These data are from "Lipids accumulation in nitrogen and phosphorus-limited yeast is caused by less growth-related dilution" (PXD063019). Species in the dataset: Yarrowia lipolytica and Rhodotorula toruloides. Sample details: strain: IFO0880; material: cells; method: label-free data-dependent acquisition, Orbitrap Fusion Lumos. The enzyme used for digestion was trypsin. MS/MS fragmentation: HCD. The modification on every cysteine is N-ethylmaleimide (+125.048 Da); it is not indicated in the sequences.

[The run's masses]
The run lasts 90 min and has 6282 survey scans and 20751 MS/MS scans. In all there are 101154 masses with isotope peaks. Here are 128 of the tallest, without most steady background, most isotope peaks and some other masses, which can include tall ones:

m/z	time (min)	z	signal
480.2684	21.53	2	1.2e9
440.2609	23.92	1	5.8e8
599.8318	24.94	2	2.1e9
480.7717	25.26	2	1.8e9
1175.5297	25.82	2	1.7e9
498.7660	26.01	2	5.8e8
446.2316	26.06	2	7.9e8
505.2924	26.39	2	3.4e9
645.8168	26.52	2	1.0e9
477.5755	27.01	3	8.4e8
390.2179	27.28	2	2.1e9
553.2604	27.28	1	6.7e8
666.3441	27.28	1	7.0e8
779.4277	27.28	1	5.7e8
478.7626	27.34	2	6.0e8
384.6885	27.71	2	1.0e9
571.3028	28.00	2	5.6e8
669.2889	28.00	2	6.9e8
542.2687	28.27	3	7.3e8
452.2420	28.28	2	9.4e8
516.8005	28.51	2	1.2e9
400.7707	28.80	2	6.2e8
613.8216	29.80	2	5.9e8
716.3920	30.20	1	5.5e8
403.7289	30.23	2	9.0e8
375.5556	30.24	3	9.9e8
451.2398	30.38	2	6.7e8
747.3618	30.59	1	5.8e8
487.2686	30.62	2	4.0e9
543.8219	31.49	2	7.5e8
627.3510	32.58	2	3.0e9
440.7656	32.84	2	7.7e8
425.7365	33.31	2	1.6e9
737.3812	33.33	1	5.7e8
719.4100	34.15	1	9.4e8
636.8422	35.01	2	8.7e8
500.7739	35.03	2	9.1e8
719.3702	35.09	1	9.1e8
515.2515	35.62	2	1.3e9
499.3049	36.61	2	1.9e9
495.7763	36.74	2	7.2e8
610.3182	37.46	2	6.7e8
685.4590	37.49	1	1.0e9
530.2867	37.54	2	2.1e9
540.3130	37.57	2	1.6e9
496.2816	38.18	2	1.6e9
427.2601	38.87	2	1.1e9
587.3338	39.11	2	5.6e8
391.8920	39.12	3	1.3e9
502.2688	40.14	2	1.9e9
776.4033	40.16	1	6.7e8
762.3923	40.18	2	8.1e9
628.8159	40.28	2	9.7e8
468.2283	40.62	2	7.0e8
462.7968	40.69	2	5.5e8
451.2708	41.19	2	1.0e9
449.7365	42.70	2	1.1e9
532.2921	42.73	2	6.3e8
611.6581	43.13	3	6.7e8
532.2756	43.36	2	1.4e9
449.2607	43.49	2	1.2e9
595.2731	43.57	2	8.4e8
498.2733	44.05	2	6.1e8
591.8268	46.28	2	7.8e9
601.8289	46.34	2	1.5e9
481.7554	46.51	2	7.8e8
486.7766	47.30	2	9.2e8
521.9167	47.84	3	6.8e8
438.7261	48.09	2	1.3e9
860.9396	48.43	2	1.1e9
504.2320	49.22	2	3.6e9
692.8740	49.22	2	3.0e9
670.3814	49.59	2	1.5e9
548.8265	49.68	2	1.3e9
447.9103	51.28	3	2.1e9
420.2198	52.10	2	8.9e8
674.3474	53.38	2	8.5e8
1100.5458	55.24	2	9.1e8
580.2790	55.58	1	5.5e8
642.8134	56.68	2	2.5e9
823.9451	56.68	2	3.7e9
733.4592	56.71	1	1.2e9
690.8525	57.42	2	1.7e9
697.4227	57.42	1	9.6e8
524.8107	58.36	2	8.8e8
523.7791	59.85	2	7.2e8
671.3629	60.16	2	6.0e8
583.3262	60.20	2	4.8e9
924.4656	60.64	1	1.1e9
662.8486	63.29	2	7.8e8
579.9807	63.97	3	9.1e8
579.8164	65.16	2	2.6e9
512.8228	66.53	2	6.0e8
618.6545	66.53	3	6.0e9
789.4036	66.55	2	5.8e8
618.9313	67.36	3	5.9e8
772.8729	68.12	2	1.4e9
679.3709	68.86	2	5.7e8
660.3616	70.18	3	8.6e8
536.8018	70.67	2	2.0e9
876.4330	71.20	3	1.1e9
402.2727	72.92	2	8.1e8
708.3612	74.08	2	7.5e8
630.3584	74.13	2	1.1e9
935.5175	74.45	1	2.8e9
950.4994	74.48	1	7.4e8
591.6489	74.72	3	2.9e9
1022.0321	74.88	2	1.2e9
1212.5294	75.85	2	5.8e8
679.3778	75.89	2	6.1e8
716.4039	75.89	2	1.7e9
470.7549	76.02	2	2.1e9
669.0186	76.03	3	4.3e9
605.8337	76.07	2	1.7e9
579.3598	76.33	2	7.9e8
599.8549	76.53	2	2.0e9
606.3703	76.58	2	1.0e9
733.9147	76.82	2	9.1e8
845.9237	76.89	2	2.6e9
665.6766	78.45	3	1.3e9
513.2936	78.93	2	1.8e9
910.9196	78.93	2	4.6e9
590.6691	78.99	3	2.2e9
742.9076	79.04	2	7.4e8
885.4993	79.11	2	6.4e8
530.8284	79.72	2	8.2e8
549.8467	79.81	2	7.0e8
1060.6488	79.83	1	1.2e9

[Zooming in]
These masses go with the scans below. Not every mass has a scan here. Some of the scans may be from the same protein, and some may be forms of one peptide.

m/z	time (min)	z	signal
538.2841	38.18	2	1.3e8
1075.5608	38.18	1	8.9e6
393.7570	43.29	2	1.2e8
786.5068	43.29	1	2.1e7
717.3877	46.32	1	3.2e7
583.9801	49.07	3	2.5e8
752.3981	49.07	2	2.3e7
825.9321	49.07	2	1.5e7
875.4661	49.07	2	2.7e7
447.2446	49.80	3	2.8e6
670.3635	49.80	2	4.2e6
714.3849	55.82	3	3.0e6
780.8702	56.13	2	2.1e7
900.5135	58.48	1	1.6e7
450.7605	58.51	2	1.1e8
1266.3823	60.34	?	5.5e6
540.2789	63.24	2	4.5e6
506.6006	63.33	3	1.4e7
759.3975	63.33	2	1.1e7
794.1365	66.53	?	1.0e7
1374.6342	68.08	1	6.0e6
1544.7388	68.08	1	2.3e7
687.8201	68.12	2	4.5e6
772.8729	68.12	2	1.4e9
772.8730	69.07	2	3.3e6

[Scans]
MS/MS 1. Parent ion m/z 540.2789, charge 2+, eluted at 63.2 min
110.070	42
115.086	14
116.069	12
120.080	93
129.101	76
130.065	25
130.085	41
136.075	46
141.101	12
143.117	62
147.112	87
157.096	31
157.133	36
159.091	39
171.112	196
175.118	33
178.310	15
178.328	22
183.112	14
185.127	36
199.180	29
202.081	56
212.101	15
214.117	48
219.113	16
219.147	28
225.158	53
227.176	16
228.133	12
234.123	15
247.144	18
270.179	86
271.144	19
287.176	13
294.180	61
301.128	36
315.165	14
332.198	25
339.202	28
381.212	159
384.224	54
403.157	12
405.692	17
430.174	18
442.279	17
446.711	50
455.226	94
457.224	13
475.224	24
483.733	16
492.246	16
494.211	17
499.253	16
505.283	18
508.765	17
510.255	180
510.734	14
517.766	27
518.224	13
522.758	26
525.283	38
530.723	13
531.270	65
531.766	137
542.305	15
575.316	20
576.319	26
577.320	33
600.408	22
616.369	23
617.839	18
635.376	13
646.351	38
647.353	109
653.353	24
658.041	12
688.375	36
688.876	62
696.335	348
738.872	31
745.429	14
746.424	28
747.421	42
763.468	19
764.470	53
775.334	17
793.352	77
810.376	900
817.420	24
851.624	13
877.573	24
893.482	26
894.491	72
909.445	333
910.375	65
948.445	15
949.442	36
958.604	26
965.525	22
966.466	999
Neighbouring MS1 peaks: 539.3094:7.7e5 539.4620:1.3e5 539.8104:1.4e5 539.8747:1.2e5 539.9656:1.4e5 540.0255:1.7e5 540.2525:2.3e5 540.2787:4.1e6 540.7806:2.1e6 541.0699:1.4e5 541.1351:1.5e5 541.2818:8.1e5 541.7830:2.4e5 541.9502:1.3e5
Labelled peaks: y1 +K at 147.112, y2 +F at 294.180, y3 +S at 381.212, y4 +E at 510.255, y5 +W at 696.335, y6 +N at 810.376, y6(2+) at 405.692, y7 +V at 909.445, y7(2+) at 455.226, y8 +G at 966.466, y8(2+) at 483.733, b2 +LG at 171.112, b3 +V at 270.179, b4 +N at 384.224, y1-H2O at 129.101, y1-NH3 at 130.085, y4-H2O at 492.246, y6-NH3 at 793.352, y7-NH3(2+) at 446.711, y8-NH3 at 949.442, y8-NH3(2+) at 475.224, a2 at 143.117, precursor-H2O(2+) at 531.270, precursor-NH3(2+) at 531.766, internal-GV at 157.096, internal-VN at 214.117, internal-NW at 301.128, internal-WES at 403.157, internal-NWE at 430.174, imm F at 120.080, imm W at 159.091
First choice: LGVNWESFK, almost certain, 99%
Protein: RHTO0S05e00496g1_1 (RHTO0S_05e00496g, A0A061ARJ6)

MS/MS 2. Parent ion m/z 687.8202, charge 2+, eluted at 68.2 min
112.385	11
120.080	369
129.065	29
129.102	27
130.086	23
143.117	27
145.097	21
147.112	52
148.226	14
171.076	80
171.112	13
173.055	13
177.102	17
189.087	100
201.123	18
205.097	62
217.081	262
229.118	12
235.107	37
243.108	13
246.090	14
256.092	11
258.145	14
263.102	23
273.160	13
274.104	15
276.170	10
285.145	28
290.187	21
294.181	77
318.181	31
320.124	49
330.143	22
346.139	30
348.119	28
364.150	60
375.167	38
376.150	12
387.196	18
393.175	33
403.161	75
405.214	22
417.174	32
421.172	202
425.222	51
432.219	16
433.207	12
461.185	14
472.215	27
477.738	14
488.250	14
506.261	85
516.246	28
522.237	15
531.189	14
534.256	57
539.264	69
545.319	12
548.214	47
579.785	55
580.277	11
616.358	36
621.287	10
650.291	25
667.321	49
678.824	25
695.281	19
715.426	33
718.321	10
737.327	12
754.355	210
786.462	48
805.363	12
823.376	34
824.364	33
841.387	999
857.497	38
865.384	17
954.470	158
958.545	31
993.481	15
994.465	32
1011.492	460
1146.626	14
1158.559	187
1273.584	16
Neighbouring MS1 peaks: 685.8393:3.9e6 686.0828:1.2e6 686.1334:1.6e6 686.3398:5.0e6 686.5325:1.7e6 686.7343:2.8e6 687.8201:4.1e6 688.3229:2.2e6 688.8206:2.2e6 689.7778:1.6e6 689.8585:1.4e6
Labelled peaks: y1 +K at 147.112, y2 +F at 294.181, y3 +M at 425.222, y4 +N at 539.264, y5 +Q at 667.321, y6 +S at 754.355, y7 +S at 841.387, y8 +I at 954.470, y8(2+) at 477.738, y9 +G at 1011.492, y10 +F at 1158.559, y10(2+) at 579.785, y11 +D at 1273.584, b2 +TD at 217.081, b3 +F at 364.150, b4 +G at 421.172, b5 +I at 534.256, b6 +S at 621.287, y1-H2O at 129.102, y1-NH3 at 130.086, y2-H2O at 276.170, y4-NH3 at 522.237, y5-NH3 at 650.291, y6-NH3 at 737.327, y7-H2O at 823.376, y7-NH3 at 824.364, y9-H2O at 993.481, y9-NH3 at 994.465, b3-H2O at 346.139, b4-H2O at 403.161, b5-H2O at 516.246, a2 at 189.087, a4 at 393.175, a5 at 506.261, internal-GI-CO at 143.117, internal-GI at 171.112, internal-FG-CO at 177.102, internal-IS at 201.123, internal-FG at 205.097, internal-DF-CO at 235.107, internal-QN at 243.108, internal-NM at 246.090, internal-GIS at 258.145, internal-DF at 263.102, internal-FGI at 318.181, internal-DFG at 320.124, internal-SQN at 330.143, internal-FGIS at 405.214, internal-SSQN at 417.174, internal-DFGI at 433.207, imm F at 120.080
First choice: TDFGISSQNMFK, almost certain, 99%
Protein: Glucose-6-phosphate isomerase (AAT19DRAFT_9589, A0A2T0A2N0)

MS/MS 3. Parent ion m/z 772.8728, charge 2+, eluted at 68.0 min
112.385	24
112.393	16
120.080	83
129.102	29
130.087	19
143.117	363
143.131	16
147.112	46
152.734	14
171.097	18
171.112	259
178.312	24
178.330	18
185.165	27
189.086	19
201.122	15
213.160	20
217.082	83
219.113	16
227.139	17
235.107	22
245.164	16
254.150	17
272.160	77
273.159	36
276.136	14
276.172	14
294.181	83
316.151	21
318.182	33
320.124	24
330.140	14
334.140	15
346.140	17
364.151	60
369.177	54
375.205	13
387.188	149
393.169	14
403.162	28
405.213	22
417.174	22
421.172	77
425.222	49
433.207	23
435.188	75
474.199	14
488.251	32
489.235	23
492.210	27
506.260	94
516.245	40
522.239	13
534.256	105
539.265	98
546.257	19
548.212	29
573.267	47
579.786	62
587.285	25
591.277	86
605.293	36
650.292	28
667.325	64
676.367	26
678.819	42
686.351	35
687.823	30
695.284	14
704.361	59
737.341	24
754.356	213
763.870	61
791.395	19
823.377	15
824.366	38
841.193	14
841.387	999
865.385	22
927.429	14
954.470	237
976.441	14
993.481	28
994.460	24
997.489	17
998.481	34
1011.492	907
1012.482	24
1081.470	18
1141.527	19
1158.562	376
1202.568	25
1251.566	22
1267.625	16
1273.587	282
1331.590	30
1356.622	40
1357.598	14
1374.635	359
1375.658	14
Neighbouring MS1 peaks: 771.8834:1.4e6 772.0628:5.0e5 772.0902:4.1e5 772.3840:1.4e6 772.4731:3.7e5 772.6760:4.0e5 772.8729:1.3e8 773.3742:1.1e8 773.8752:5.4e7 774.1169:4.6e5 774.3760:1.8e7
Compared with scan 2, this peptide measures about 170.11 Da heavier. The two peak together, so the shorter may have broken off the longer in the ion source. Recurring here: that scan's y5, y6, y7, y8, y9, y10, y10(2+) and y11. Shifted by that mass: scan 2's b2 to 387.188 (b4 here), b3 to 534.256 (b5 here), b4 to 591.277 (b6 here), b5 to 704.361 (b7 here), b6 to 791.395 (b8 here).
Labelled peaks: y1 +K at 147.112, y2 +F at 294.181, y3 +M at 425.222, y4 +N at 539.265, y5 +Q at 667.325, y6 +S at 754.356, y7 +S at 841.387, y8 +I at 954.470, y9 +G at 1011.492, y10 +F at 1158.562, y10(2+) at 579.786, y11 +D at 1273.587, y12 +T at 1374.635, y12(2+) at 687.823, b2 +AV at 171.112, b3 +T at 272.160, b4 +D at 387.188, b5 +F at 534.256, b6 +G at 591.277, b7 +I at 704.361, b8 +S at 791.395, b12 at 1251.566, y1-H2O at 129.102, y1-NH3 at 130.087, y2-H2O at 276.172, y4-NH3 at 522.239, y5-NH3 at 650.292, y7-H2O at 823.377, y7-NH3 at 824.366, y9-H2O at 993.481, y9-NH3 at 994.460, y10-NH3 at 1141.527, y12-H2O at 1356.622, y12-NH3 at 1357.598, y12-H2O(2+) at 678.819, b3-H2O at 254.150, b4-H2O at 369.177, b5-H2O at 516.245, b6-H2O at 573.267, b7-H2O at 686.351, a2 at 143.117, a5 at 506.260, a7 at 676.367, precursor-H2O(2+) at 763.870, internal-TD-CO at 189.086, internal-VT at 201.122, internal-TD at 217.082, internal-VTD at 316.151, internal-FGI at 318.182, internal-DFG at 320.124, internal-SQN at 330.140, internal-TDF-H2O at 346.140, internal-TDF at 364.151, internal-FGIS at 405.213, internal-SSQN at 417.174, internal-TDFG at 421.172, internal-DFGI at 433.207, imm F at 120.080
First choice: AVTDFGISSQNMFK, almost certain, 99%
Protein: Glucose-6-phosphate isomerase (AAT19DRAFT_9589, A0A2T0A2N0)

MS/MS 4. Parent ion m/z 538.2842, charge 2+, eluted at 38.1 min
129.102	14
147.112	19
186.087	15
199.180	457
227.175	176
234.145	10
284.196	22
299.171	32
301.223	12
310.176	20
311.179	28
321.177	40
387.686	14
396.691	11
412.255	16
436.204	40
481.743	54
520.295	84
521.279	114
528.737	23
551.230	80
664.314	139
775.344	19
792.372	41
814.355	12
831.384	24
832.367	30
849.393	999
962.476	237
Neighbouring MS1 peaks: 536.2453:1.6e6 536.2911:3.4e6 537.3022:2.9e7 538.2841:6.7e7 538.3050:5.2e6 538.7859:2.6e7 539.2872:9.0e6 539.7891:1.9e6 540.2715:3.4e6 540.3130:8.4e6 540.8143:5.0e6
Labelled peaks: y1 +K at 147.112, y2 +S at 234.145, y3 +S at 321.177, y4 +D at 436.204, y5 +D at 551.230, y6 +L at 664.314, y7 +Q at 792.372, y7(2+) at 396.691, y8 +G at 849.393, y9 +L at 962.476, y9(2+) at 481.743, b2 +IL at 227.175, b3 +G at 284.196, b4 +Q at 412.255, y1-H2O at 129.102, y7-NH3 at 775.344, y7-H2O(2+) at 387.686, y8-H2O at 831.384, y8-NH3 at 832.367, a2 at 199.180, internal-GQ at 186.087, internal-LGQ at 299.171
First choice: ILGQLDDSSK, almost certain, 99%
Protein: Glucose-6-phosphate isomerase (AAT19DRAFT_9589, A0A2T0A2N0)

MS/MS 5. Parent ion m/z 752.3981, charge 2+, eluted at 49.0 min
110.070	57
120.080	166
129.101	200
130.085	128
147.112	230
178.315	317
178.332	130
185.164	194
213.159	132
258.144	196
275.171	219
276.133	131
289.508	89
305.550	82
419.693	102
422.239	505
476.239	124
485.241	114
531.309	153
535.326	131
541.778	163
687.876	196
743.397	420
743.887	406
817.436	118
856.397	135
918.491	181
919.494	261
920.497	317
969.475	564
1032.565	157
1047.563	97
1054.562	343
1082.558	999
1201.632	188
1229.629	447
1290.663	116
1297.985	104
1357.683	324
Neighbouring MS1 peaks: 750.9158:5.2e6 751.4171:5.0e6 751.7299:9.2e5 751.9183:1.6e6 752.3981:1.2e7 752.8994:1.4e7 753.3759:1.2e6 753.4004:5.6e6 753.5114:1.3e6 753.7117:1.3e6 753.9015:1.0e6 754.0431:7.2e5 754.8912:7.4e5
Labelled peaks: y1 +K at 147.112, y2 +Q at 275.171, y3 +F at 422.239, y4 +I at 535.326, y12(2+) at 687.876, b8 at 856.397, b9 +I at 969.475, b9(2+) at 485.241, b10 +I at 1082.558, b10(2+) at 541.778, b11 +F at 1229.629, b12 +Q at 1357.683, y1-H2O at 129.101, y1-NH3 at 130.085, y2-NH3 at 258.144, b8-H2O(2+) at 419.693, b9-H2O(2+) at 476.239, a10 at 1054.562, a11 at 1201.632, precursor-H2O(2+) at 743.397, precursor-NH3(2+) at 743.887, internal-FQ at 276.133, imm F at 120.080
First choice: EGNRPTNSIIFQK, about even, 50%; else EGNRPTNSILFQK, about even, 50%
I/L variants: identical fragment masses.
Protein: Glucose-6-phosphate isomerase (AAT19DRAFT_9589, A0A2T0A2N0)

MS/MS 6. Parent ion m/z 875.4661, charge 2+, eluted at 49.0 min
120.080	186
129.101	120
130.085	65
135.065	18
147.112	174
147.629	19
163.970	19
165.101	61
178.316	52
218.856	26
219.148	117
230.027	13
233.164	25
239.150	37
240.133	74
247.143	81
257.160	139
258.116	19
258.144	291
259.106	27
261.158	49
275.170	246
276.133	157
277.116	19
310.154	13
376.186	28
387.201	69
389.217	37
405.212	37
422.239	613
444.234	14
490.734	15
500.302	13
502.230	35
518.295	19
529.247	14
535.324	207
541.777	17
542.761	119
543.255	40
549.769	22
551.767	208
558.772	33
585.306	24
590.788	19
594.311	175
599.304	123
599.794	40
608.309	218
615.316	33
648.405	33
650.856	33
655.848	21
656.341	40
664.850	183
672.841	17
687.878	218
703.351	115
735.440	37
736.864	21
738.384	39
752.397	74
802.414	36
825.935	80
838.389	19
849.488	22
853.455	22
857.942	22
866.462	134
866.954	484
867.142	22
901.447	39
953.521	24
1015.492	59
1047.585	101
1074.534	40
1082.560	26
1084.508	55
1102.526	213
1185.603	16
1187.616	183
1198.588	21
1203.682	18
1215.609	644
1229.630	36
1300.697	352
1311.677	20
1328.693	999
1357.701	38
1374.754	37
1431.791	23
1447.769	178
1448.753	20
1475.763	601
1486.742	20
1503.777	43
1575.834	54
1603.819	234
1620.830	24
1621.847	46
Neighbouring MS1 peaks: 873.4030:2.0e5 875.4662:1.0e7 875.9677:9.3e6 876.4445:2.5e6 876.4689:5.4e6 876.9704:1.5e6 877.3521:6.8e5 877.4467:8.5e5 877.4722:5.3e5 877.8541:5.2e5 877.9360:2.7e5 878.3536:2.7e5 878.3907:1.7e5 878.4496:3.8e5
Labelled peaks: y1 +K at 147.112, y2 +Q at 275.170, y3 +F at 422.239, y4 +I at 535.324, y5 +I at 648.405, y6 +S at 735.440, y7 +N at 849.488, y9 +PT at 1047.585, y10 +R at 1203.682, y12 +GN at 1374.754, y12(2+) at 687.878, y13 +E at 1503.777, y13(2+) at 752.397, y14(2+) +F at 825.935, b2 +VF at 247.143, b3 +E at 376.186, b6 +GNR at 703.351, b8 +PT at 901.447, b9 +N at 1015.492, b10 +S at 1102.526, b10(2+) at 551.767, b11 +I at 1215.609, b11(2+) at 608.309, b12 +I at 1328.693, b12(2+) at 664.850, b13 +F at 1475.763, b13(2+) at 738.384, b14 +Q at 1603.819, b14(2+) at 802.414, y1-H2O at 129.101, y1-NH3 at 130.085, y2-H2O at 257.160, y2-NH3 at 258.144, y3-NH3 at 405.212, y4-NH3 at 518.295, y11-NH3 at 1300.697, y11-NH3(2+) at 650.856, b10-H2O at 1084.508, b10-H2O(2+) at 542.761, b10-NH3(2+) at 543.255, b11-NH3 at 1198.588, b11-H2O(2+) at 599.304, b11-NH3(2+) at 599.794, b12-NH3 at 1311.677, b12-H2O(2+) at 655.848, b12-NH3(2+) at 656.341, a2 at 219.148, a10 at 1074.534, a11 at 1187.616, a13 at 1447.769, a14 at 1575.834, precursor-H2O(2+) at 866.462, precursor-NH3(2+) at 866.954, internal-IF-CO at 233.164, internal-FE-H2O at 259.106, internal-IF at 261.158, internal-FQ at 276.133, internal-FE at 277.116, internal-IFQ at 389.217, imm F at 120.080
First choice: VFEGNRPTNSIIFQK, about even, 50%; else VFEGNRPTNSILFQK, about even, 50%
I/L variants: identical fragment masses.
Protein: Glucose-6-phosphate isomerase (AAT19DRAFT_9589, A0A2T0A2N0)

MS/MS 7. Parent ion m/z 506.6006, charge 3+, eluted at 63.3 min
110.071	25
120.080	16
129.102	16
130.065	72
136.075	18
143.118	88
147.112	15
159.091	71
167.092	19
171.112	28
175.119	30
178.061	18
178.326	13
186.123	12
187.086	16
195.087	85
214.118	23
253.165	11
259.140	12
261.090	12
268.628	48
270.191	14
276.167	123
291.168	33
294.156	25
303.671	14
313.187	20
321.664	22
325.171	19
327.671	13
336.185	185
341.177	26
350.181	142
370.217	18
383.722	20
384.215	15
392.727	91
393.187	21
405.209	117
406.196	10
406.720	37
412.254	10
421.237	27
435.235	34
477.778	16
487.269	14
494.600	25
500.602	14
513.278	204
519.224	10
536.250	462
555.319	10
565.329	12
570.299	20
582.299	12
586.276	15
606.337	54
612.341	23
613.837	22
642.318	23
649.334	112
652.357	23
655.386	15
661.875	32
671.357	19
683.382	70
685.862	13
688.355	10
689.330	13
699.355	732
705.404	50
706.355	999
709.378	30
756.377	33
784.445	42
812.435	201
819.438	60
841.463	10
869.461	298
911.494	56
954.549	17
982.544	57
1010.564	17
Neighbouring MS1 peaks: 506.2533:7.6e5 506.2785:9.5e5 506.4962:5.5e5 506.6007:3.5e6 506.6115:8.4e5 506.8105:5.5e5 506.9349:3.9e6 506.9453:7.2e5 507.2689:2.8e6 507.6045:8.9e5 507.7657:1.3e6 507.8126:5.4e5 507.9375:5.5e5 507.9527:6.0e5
Labelled peaks: y1 +R at 175.119, y2 +T at 276.167, y3 +E at 405.209, y4 +M at 536.250, y4(2+) at 268.628, y5 +I at 649.334, y5(2+) at 325.171, y6 +G at 706.355, y7 +I at 819.438, b2 +IR at 270.191, b4 +QD at 513.278, b5 +W at 699.355, b5(2+) at 350.181, b6 +I at 812.435, b6(2+) at 406.720, b7 +G at 869.461, b7(2+) at 435.235, b8 +I at 982.544, y2-NH3 at 259.140, y4-NH3 at 519.224, y6-NH3 at 689.330, b2-NH3 at 253.165, b5-H2O(2+) at 341.177, a5 at 671.357, a6 at 784.445, a7 at 841.463, a8 at 954.549, precursor-H2O(3+) at 500.602, internal-IG-CO at 143.118, internal-IG at 171.112, internal-ME at 261.090, internal-RQDW at 586.276, imm W at 159.091
First choice: IRQDWIGIMETR, almost certain, 99%
Protein: FGENESH: predicted gene_3.195 protein (FGENESH: predicted gene_3.195, A0A0K3CAJ1)

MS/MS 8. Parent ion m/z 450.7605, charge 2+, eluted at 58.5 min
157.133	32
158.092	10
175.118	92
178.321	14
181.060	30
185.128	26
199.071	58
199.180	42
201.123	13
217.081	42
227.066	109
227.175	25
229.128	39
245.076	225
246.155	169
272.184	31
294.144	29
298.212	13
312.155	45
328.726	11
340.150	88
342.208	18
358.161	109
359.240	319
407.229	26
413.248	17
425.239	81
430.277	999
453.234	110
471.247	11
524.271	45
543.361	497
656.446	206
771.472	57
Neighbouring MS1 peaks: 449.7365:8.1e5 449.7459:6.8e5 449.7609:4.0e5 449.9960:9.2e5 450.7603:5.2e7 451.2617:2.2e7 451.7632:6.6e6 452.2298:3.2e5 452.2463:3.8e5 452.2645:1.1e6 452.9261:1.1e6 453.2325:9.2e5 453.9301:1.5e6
Labelled peaks: y1 +R at 175.118, y2 +A at 246.155, y3 +I at 359.240, y4 +A at 430.277, y5 +L at 543.361, y5(2+) at 272.184, y6 +L at 656.446, y6(2+) at 328.726, y7 +D at 771.472, b2 +ED at 245.076, b3 +L at 358.161, b4 +L at 471.247, y1-NH3 at 158.092, y2-NH3 at 229.128, y4-NH3 at 413.248, b2-H2O at 227.066, b3-H2O at 340.150, b4-H2O at 453.234, b5-H2O at 524.271, a2 at 217.081, internal-LA-CO at 157.133, internal-LA at 185.128, internal-LL-CO at 199.180, internal-LL at 227.175, internal-LLA at 298.212
First choice: EDLLAIAR, almost certain, 99%
Protein: CCT-beta (AAT19DRAFT_8410, A0A2T0AH70)

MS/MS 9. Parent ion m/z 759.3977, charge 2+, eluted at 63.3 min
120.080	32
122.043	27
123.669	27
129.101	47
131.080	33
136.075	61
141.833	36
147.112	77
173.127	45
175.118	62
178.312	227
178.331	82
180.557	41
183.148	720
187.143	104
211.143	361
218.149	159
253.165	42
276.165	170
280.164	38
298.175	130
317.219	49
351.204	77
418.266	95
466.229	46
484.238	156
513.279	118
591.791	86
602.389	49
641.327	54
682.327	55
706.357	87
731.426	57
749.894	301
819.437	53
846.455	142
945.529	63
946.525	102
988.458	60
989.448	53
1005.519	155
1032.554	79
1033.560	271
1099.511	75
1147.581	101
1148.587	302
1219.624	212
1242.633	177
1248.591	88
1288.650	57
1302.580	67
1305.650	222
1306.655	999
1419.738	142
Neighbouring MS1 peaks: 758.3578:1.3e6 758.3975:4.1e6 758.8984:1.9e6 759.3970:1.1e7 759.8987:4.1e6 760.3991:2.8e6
Same neutral mass as scan 7, at another charge and at about the same time. Recurring here: that scan's b4, y1, y2, y6 and y7.
Labelled peaks: y1 +R at 175.118, y2 +T at 276.165, y6 at 706.357, y7 +I at 819.437, y8 +W at 1005.519, y10 +QD at 1248.591, b4 at 513.279, b10 at 1242.633, b2-NH3 at 253.165, b5-NH3 at 682.327
First choice: IRQDWIGIMETR, highly likely, 90%
Protein: FGENESH: predicted gene_3.195 protein (FGENESH: predicted gene_3.195, A0A0K3CAJ1)

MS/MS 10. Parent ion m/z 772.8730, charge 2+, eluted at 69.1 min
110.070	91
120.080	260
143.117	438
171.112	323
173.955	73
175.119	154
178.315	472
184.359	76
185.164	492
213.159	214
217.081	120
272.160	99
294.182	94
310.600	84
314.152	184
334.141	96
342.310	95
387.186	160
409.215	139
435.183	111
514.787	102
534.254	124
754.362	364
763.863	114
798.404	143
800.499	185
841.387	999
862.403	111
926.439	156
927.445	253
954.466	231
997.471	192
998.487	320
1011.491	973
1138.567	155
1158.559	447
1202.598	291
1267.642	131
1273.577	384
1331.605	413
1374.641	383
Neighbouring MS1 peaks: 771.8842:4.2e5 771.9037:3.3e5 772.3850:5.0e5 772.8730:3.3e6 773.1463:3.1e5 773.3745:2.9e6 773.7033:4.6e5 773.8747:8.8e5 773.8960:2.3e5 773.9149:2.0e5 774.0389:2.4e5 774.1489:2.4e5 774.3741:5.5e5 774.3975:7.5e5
Same precursor as scan 3. The peaks in common include scan 3's y2, y6, y7, y8, y9, y10, y11 and y12.
Labelled peaks: y2 +FK at 294.182, y6 at 754.362, y7 +S at 841.387, y8 +I at 954.466, y9 +G at 1011.491, y10 +F at 1158.559, y11 +D at 1273.577, y12 +T at 1374.641, b2 +AV at 171.112, b3 +T at 272.160, b4 +D at 387.186, b5 +F at 534.254, a2 at 143.117, precursor-H2O(2+) at 763.863, internal-TD at 217.081, imm F at 120.080
First choice: AVTDFGISSQNMFK, almost certain, 99%
Protein: Glucose-6-phosphate isomerase (AAT19DRAFT_9589, A0A2T0A2N0)

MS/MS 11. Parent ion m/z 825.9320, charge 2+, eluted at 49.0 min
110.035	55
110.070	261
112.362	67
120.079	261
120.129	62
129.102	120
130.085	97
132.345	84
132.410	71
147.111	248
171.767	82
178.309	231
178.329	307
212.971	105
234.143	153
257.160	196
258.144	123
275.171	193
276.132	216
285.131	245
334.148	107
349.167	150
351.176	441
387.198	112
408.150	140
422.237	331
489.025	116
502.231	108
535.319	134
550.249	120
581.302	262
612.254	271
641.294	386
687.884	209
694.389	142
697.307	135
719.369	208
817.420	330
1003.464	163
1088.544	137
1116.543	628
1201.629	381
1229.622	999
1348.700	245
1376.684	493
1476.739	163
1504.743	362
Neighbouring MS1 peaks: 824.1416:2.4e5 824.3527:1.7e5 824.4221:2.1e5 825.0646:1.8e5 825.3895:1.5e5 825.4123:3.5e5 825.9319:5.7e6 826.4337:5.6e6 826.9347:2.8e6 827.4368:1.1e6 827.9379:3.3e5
Labelled peaks: y1 +K at 147.111, y2 +Q at 275.171, y3 +F at 422.237, y4 +I at 535.319, y12(2+) at 687.884, b9 at 1003.464, b9(2+) at 502.231, b10 +I at 1116.543, b11 +I at 1229.622, b12 +F at 1376.684, b13 +Q at 1504.743, y1-H2O at 129.102, y1-NH3 at 130.085, y2-H2O at 257.160, y2-NH3 at 258.144, a10 at 1088.544, a11 at 1201.629, a12 at 1348.700, precursor-NH3(2+) at 817.420, internal-FQ at 276.132, imm F at 120.079
First choice: FEGNRPTNSIIFQK, about even, 45%; else FEGNRPTNSILFQK, about even, 45%
I/L variants: identical fragment masses.
Protein: Glucose-6-phosphate isomerase (AAT19DRAFT_9589, A0A2T0A2N0)

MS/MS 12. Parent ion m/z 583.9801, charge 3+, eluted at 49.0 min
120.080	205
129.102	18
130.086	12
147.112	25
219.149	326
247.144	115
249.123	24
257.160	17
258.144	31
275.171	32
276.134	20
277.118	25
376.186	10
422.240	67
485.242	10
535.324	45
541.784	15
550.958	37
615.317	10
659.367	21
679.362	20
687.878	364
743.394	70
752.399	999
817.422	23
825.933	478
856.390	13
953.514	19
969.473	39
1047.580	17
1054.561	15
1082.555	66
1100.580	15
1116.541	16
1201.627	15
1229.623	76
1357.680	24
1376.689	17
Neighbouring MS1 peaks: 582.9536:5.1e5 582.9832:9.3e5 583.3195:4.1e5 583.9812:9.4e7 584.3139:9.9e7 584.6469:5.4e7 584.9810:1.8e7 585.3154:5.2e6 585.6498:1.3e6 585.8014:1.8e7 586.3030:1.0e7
Labelled peaks: y1 +K at 147.112, y2 +Q at 275.171, y3 +F at 422.240, y4 +I at 535.324, y9 at 1047.580, y11(2+) +NR at 659.367, y12(2+) +G at 687.878, y13(2+) +E at 752.399, y14(2+) +F at 825.933, y14(3+) at 550.958, b2 +VF at 247.144, b3 +E at 376.186, y1-H2O at 129.102, y1-NH3 at 130.086, y2-H2O at 257.160, y2-NH3 at 258.144, y12-NH3(2+) at 679.362, y13-H2O(2+) at 743.394, y14-NH3(2+) at 817.422, a2 at 219.149, internal-FE-CO at 249.123, internal-FQ at 276.134, internal-FE at 277.118, imm F at 120.080
First choice: VFEGNRPTNSIIFQK, about even, 50%; else VFEGNRPTNSILFQK, about even, 50%
I/L variants: identical fragment masses.
Protein: Glucose-6-phosphate isomerase (AAT19DRAFT_9589, A0A2T0A2N0)

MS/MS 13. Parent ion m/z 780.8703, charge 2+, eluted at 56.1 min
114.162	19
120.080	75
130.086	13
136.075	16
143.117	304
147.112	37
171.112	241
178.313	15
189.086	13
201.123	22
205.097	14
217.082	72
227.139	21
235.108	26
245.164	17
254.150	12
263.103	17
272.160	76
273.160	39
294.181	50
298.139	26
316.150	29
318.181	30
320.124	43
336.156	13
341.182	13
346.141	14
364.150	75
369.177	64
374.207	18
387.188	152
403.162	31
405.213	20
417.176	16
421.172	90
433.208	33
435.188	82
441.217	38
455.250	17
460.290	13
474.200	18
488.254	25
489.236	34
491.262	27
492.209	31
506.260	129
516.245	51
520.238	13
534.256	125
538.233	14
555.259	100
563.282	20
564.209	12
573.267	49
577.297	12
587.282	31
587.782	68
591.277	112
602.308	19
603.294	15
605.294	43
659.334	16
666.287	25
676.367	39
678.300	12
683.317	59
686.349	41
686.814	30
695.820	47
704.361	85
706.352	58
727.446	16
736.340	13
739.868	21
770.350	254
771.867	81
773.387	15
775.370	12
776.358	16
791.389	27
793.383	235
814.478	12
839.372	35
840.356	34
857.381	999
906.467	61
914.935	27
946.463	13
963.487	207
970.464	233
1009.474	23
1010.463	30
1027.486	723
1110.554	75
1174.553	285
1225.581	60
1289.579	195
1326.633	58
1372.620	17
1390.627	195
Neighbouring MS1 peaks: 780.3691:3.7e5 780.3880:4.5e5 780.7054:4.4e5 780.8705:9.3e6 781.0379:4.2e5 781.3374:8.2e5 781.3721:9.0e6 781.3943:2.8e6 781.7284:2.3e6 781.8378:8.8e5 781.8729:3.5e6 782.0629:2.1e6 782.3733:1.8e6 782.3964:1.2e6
Compared with scan 10, this peptide measures about 15.99 Da heavier. The peaks in common include scan 10's b2, b3, b4, b5 and y2. Shifted by that mass: scan 10's y6 to 770.350, y7 to 857.381, y8 to 970.464, y9 to 1027.486, y10 to 1174.553.
Labelled peaks: y1 +K at 147.112, y2 +F at 294.181, y3 +M[Oxidation] at 441.217, y4 +N at 555.259, y5 +Q at 683.317, y6 +S at 770.350, y7 +S at 857.381, y8 +I at 970.464, y9 +G at 1027.486, y10 +F at 1174.553, y10(2+) at 587.782, y11 +D at 1289.579, y12 +T at 1390.627, y12(2+) at 695.820, b2 +AV at 171.112, b3 +T at 272.160, b4 +D at 387.188, b5 +F at 534.256, b6 +G at 591.277, b7 +I at 704.361, b8 +S at 791.389, y1-NH3 at 130.086, y4-CH4SO at 491.262, y4-NH3 at 538.233, y5-NH3 at 666.287, y6-CH4SO at 706.352, y7-CH4SO at 793.383, y7-H2O at 839.372, y7-NH3 at 840.356, y8-CH4SO at 906.467, y9-CH4SO at 963.487, y9-H2O at 1009.474, y9-NH3 at 1010.463, y10-CH4SO at 1110.554, y11-CH4SO at 1225.581, y12-CH4SO at 1326.633, y12-H2O at 1372.620, y12-H2O(2+) at 686.814, b3-H2O at 254.150, b4-H2O at 369.177, b5-H2O at 516.245, b6-H2O at 573.267, b7-H2O at 686.349, b8-H2O at 773.387, a2 at 143.117, a5 at 506.260, a6 at 563.282, a7 at 676.367, precursor-H2O(2+) at 771.867, internal-TD-CO at 189.086, internal-VT at 201.123, internal-FG at 205.097, internal-TD at 217.082, internal-DF-CO at 235.108, internal-DF at 263.103, internal-VTD-H2O at 298.139, internal-VTD at 316.150, internal-FGI at 318.181, internal-DFG at 320.124, internal-TDF-H2O at 346.141, internal-TDF at 364.150, internal-FGIS at 405.213, internal-TDFG at 421.172, internal-DFGI at 433.208, imm F at 120.080
First choice: AVTDFGISSQNM[Oxidation]FK, almost certain, 99%
Protein: Glucose-6-phosphate isomerase (AAT19DRAFT_9589, A0A2T0A2N0)

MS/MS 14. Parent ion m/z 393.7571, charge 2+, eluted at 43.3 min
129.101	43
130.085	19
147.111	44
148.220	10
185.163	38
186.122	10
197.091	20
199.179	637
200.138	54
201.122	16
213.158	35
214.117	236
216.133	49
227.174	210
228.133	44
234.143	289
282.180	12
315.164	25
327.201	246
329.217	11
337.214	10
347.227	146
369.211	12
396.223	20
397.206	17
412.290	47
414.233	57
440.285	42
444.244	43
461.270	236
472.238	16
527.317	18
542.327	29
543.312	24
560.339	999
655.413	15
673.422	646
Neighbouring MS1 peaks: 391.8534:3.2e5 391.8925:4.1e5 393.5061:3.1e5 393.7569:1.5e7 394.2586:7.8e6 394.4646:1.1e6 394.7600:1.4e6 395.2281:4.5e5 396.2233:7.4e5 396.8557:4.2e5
Labelled peaks: y1 +K at 147.111, y2 +S at 234.143, y3 +I at 347.227, y4 +N at 461.270, y5 +V at 560.339, y6 +L at 673.422, y6(2+) at 337.214, b2 +IL at 227.174, b4 +VN at 440.285, y1-H2O at 129.101, y1-NH3 at 130.085, y2-H2O at 216.133, y3-H2O at 329.217, y4-NH3 at 444.244, y5-H2O at 542.327, y5-NH3 at 543.312, y6-H2O at 655.413, a2 at 199.179, a4 at 412.290, internal-LV-CO at 185.163, internal-VN-CO at 186.122, internal-NI-CO at 200.138, internal-IS at 201.122, internal-LV at 213.158, internal-VN at 214.117, internal-NI at 228.133, internal-NIS at 315.164, internal-LVN at 327.201, internal-VNIS at 414.233
First choice: ILVNISK, almost certain, 99%
Protein: CCT-beta (AAT19DRAFT_8410, A0A2T0AH70)

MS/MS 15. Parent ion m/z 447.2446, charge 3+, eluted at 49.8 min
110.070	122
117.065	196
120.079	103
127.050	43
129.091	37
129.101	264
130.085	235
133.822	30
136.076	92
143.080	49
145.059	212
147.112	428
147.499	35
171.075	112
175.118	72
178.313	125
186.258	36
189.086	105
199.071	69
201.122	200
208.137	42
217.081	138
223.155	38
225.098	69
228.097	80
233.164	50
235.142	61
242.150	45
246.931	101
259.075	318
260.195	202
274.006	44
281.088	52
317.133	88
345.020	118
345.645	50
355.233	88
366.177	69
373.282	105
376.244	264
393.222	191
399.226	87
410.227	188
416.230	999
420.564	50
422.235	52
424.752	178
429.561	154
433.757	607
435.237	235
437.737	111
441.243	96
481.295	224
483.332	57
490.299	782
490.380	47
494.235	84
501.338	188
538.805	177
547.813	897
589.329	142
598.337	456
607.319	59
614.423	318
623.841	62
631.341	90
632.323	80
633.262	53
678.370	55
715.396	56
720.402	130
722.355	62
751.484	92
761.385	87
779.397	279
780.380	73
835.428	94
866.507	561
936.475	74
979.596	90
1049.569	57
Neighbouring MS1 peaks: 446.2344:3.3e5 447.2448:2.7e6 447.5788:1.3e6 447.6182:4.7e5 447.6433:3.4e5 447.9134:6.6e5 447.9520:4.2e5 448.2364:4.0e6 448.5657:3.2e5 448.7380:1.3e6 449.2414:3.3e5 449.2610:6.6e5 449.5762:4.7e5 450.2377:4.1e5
Labelled peaks: y1 +K at 147.112, y2 +I at 260.195, y3 +I at 373.282, y4 +Q at 501.338, y5 +I at 614.423, y6 +H at 751.484, y6(2+) at 376.244, y7 +D at 866.507, y7(2+) at 433.757, y8 +L at 979.596, y8(2+) at 490.299, y9(2+) +D at 547.813, y10(2+) +T at 598.337, y10(3+) at 399.226, b2 +GS at 145.059, y1-H2O at 129.101, y1-NH3 at 130.085, y4-H2O at 483.332, y7-H2O(2+) at 424.752, y8-H2O(2+) at 481.295, y9-H2O(2+) at 538.805, y10-H2O(2+) at 589.329, b2-H2O at 127.050, b3-H2O at 228.097, a2 at 117.065, precursor-H2O(3+) at 441.243, internal-ST-H2O at 171.075, internal-ST at 189.086, internal-TD-H2O at 199.071, internal-TD at 217.081, internal-IQ at 242.150, internal-IQI at 355.233, internal-LDH at 366.177, internal-DHIQ at 494.235, imm H at 110.070
First choice: GSTDLDHIQIIK, almost certain, 99%
Protein: CCT-beta (AAT19DRAFT_8410, A0A2T0AH70)

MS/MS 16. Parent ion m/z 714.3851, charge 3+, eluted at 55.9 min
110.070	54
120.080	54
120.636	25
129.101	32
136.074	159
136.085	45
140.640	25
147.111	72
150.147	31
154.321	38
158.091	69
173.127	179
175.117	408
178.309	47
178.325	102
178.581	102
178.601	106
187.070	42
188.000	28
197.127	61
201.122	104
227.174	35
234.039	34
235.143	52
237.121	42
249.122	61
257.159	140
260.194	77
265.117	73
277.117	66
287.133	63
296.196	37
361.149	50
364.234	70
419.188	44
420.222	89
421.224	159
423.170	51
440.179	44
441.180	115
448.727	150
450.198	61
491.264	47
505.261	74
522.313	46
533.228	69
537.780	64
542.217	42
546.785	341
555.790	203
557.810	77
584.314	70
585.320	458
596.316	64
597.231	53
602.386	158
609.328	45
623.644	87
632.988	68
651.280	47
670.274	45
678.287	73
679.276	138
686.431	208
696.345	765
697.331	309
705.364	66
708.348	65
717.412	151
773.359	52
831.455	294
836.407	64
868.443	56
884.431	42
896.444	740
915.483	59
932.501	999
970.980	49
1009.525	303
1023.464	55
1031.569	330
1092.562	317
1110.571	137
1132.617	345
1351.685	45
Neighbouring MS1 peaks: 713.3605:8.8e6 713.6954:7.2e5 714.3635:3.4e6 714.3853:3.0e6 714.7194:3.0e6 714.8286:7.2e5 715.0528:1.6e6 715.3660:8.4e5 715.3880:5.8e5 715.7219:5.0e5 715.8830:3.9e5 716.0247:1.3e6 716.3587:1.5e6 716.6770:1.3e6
Labelled peaks: y1 +K at 147.111, y2 +L at 260.194, y6 at 602.386, y7 +D at 717.412, y8 +N at 831.455, y9 +T at 932.501, y10 +V at 1031.569, y11 +T at 1132.617, b2 +IL at 227.174, b3 +H at 364.234, b6 +SAS at 609.328, b9 +TGE at 896.444, b9(2+) at 448.727, b10 +I at 1009.525, b10(2+) at 505.261, b11 +T at 1110.571, b11(2+) at 555.790, y1-H2O at 129.101, y9-NH3 at 915.483, y11-H2O(2+) at 557.810, b11-H2O at 1092.562, b11-H2O(2+) at 546.785, b12-H2O(2+) at 596.316, a9 at 868.443, internal-TV-CO at 173.127, internal-GE at 187.070, internal-TV at 201.122, imm H at 110.070
First choice: ILHSASTGEITVTNDGATILK, almost certain, 99%
Protein: CCT-beta (AAT19DRAFT_8410, A0A2T0AH70)

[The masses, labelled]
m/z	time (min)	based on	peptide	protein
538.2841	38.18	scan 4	ILGQLDDSSK	Glucose-6-phosphate isomerase (A0A2T0A2N0)
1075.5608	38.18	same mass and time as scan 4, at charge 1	ILGQLDDSSK	Glucose-6-phosphate isomerase (A0A2T0A2N0)
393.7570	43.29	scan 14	ILVNISK	CCT-beta (A0A2T0AH70)
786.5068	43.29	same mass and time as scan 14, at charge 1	ILVNISK	CCT-beta (A0A2T0AH70)
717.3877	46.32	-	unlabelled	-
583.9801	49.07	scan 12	VFEGNRPTNSIIFQK (I or L uncertain)	Glucose-6-phosphate isomerase (A0A2T0A2N0)
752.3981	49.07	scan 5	EGNRPTNSIIFQK (I or L uncertain)	Glucose-6-phosphate isomerase (A0A2T0A2N0)
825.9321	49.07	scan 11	FEGNRPTNSIIFQK (I or L uncertain)	Glucose-6-phosphate isomerase (A0A2T0A2N0)
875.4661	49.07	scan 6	VFEGNRPTNSIIFQK (I or L uncertain)	Glucose-6-phosphate isomerase (A0A2T0A2N0)
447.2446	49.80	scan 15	GSTDLDHIQIIK	CCT-beta (A0A2T0AH70)
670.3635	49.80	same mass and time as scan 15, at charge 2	GSTDLDHIQIIK	CCT-beta (A0A2T0AH70)
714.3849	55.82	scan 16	ILHSASTGEITVTNDGATILK	CCT-beta (A0A2T0AH70)
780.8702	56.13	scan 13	AVTDFGISSQNM[Oxidation]FK	Glucose-6-phosphate isomerase (A0A2T0A2N0)
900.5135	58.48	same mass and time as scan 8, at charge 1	EDLLAIAR	CCT-beta (A0A2T0AH70)
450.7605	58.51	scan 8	EDLLAIAR	CCT-beta (A0A2T0AH70)
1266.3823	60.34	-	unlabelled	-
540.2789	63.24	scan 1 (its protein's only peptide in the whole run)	LGVNWESFK	RHTO0S05e00496g1_1 (A0A061ARJ6) (rests on one peptide)
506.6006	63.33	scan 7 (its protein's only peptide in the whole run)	IRQDWIGIMETR	FGENESH: predicted gene_3.195 protein (A0A0K3CAJ1) (rests on one peptide)
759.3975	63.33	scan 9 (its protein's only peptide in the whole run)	IRQDWIGIMETR	FGENESH: predicted gene_3.195 protein (A0A0K3CAJ1) (rests on one peptide)
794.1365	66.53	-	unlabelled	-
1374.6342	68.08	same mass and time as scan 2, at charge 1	TDFGISSQNMFK	Glucose-6-phosphate isomerase (A0A2T0A2N0)
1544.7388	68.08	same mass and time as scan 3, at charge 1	AVTDFGISSQNMFK	Glucose-6-phosphate isomerase (A0A2T0A2N0)
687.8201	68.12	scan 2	TDFGISSQNMFK	Glucose-6-phosphate isomerase (A0A2T0A2N0)
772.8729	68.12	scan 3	AVTDFGISSQNMFK	Glucose-6-phosphate isomerase (A0A2T0A2N0)
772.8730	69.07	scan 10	AVTDFGISSQNMFK	Glucose-6-phosphate isomerase (A0A2T0A2N0)

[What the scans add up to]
- Scans 2, 3, 4, 5, 6, 10, 11, 12 and 13: 6 peptides of Glucose-6-phosphate isomerase (AAT19DRAFT_9589, A0A2T0A2N0). These scans cover residues 254-267, 465-479 and 523-532 of its 551 residues.
- Scans 8, 14, 15 and 16: 4 peptides of CCT-beta (AAT19DRAFT_8410, A0A2T0AH70). These scans cover residues 45-65, 76-82, 151-158 and 186-197 of its 525 residues.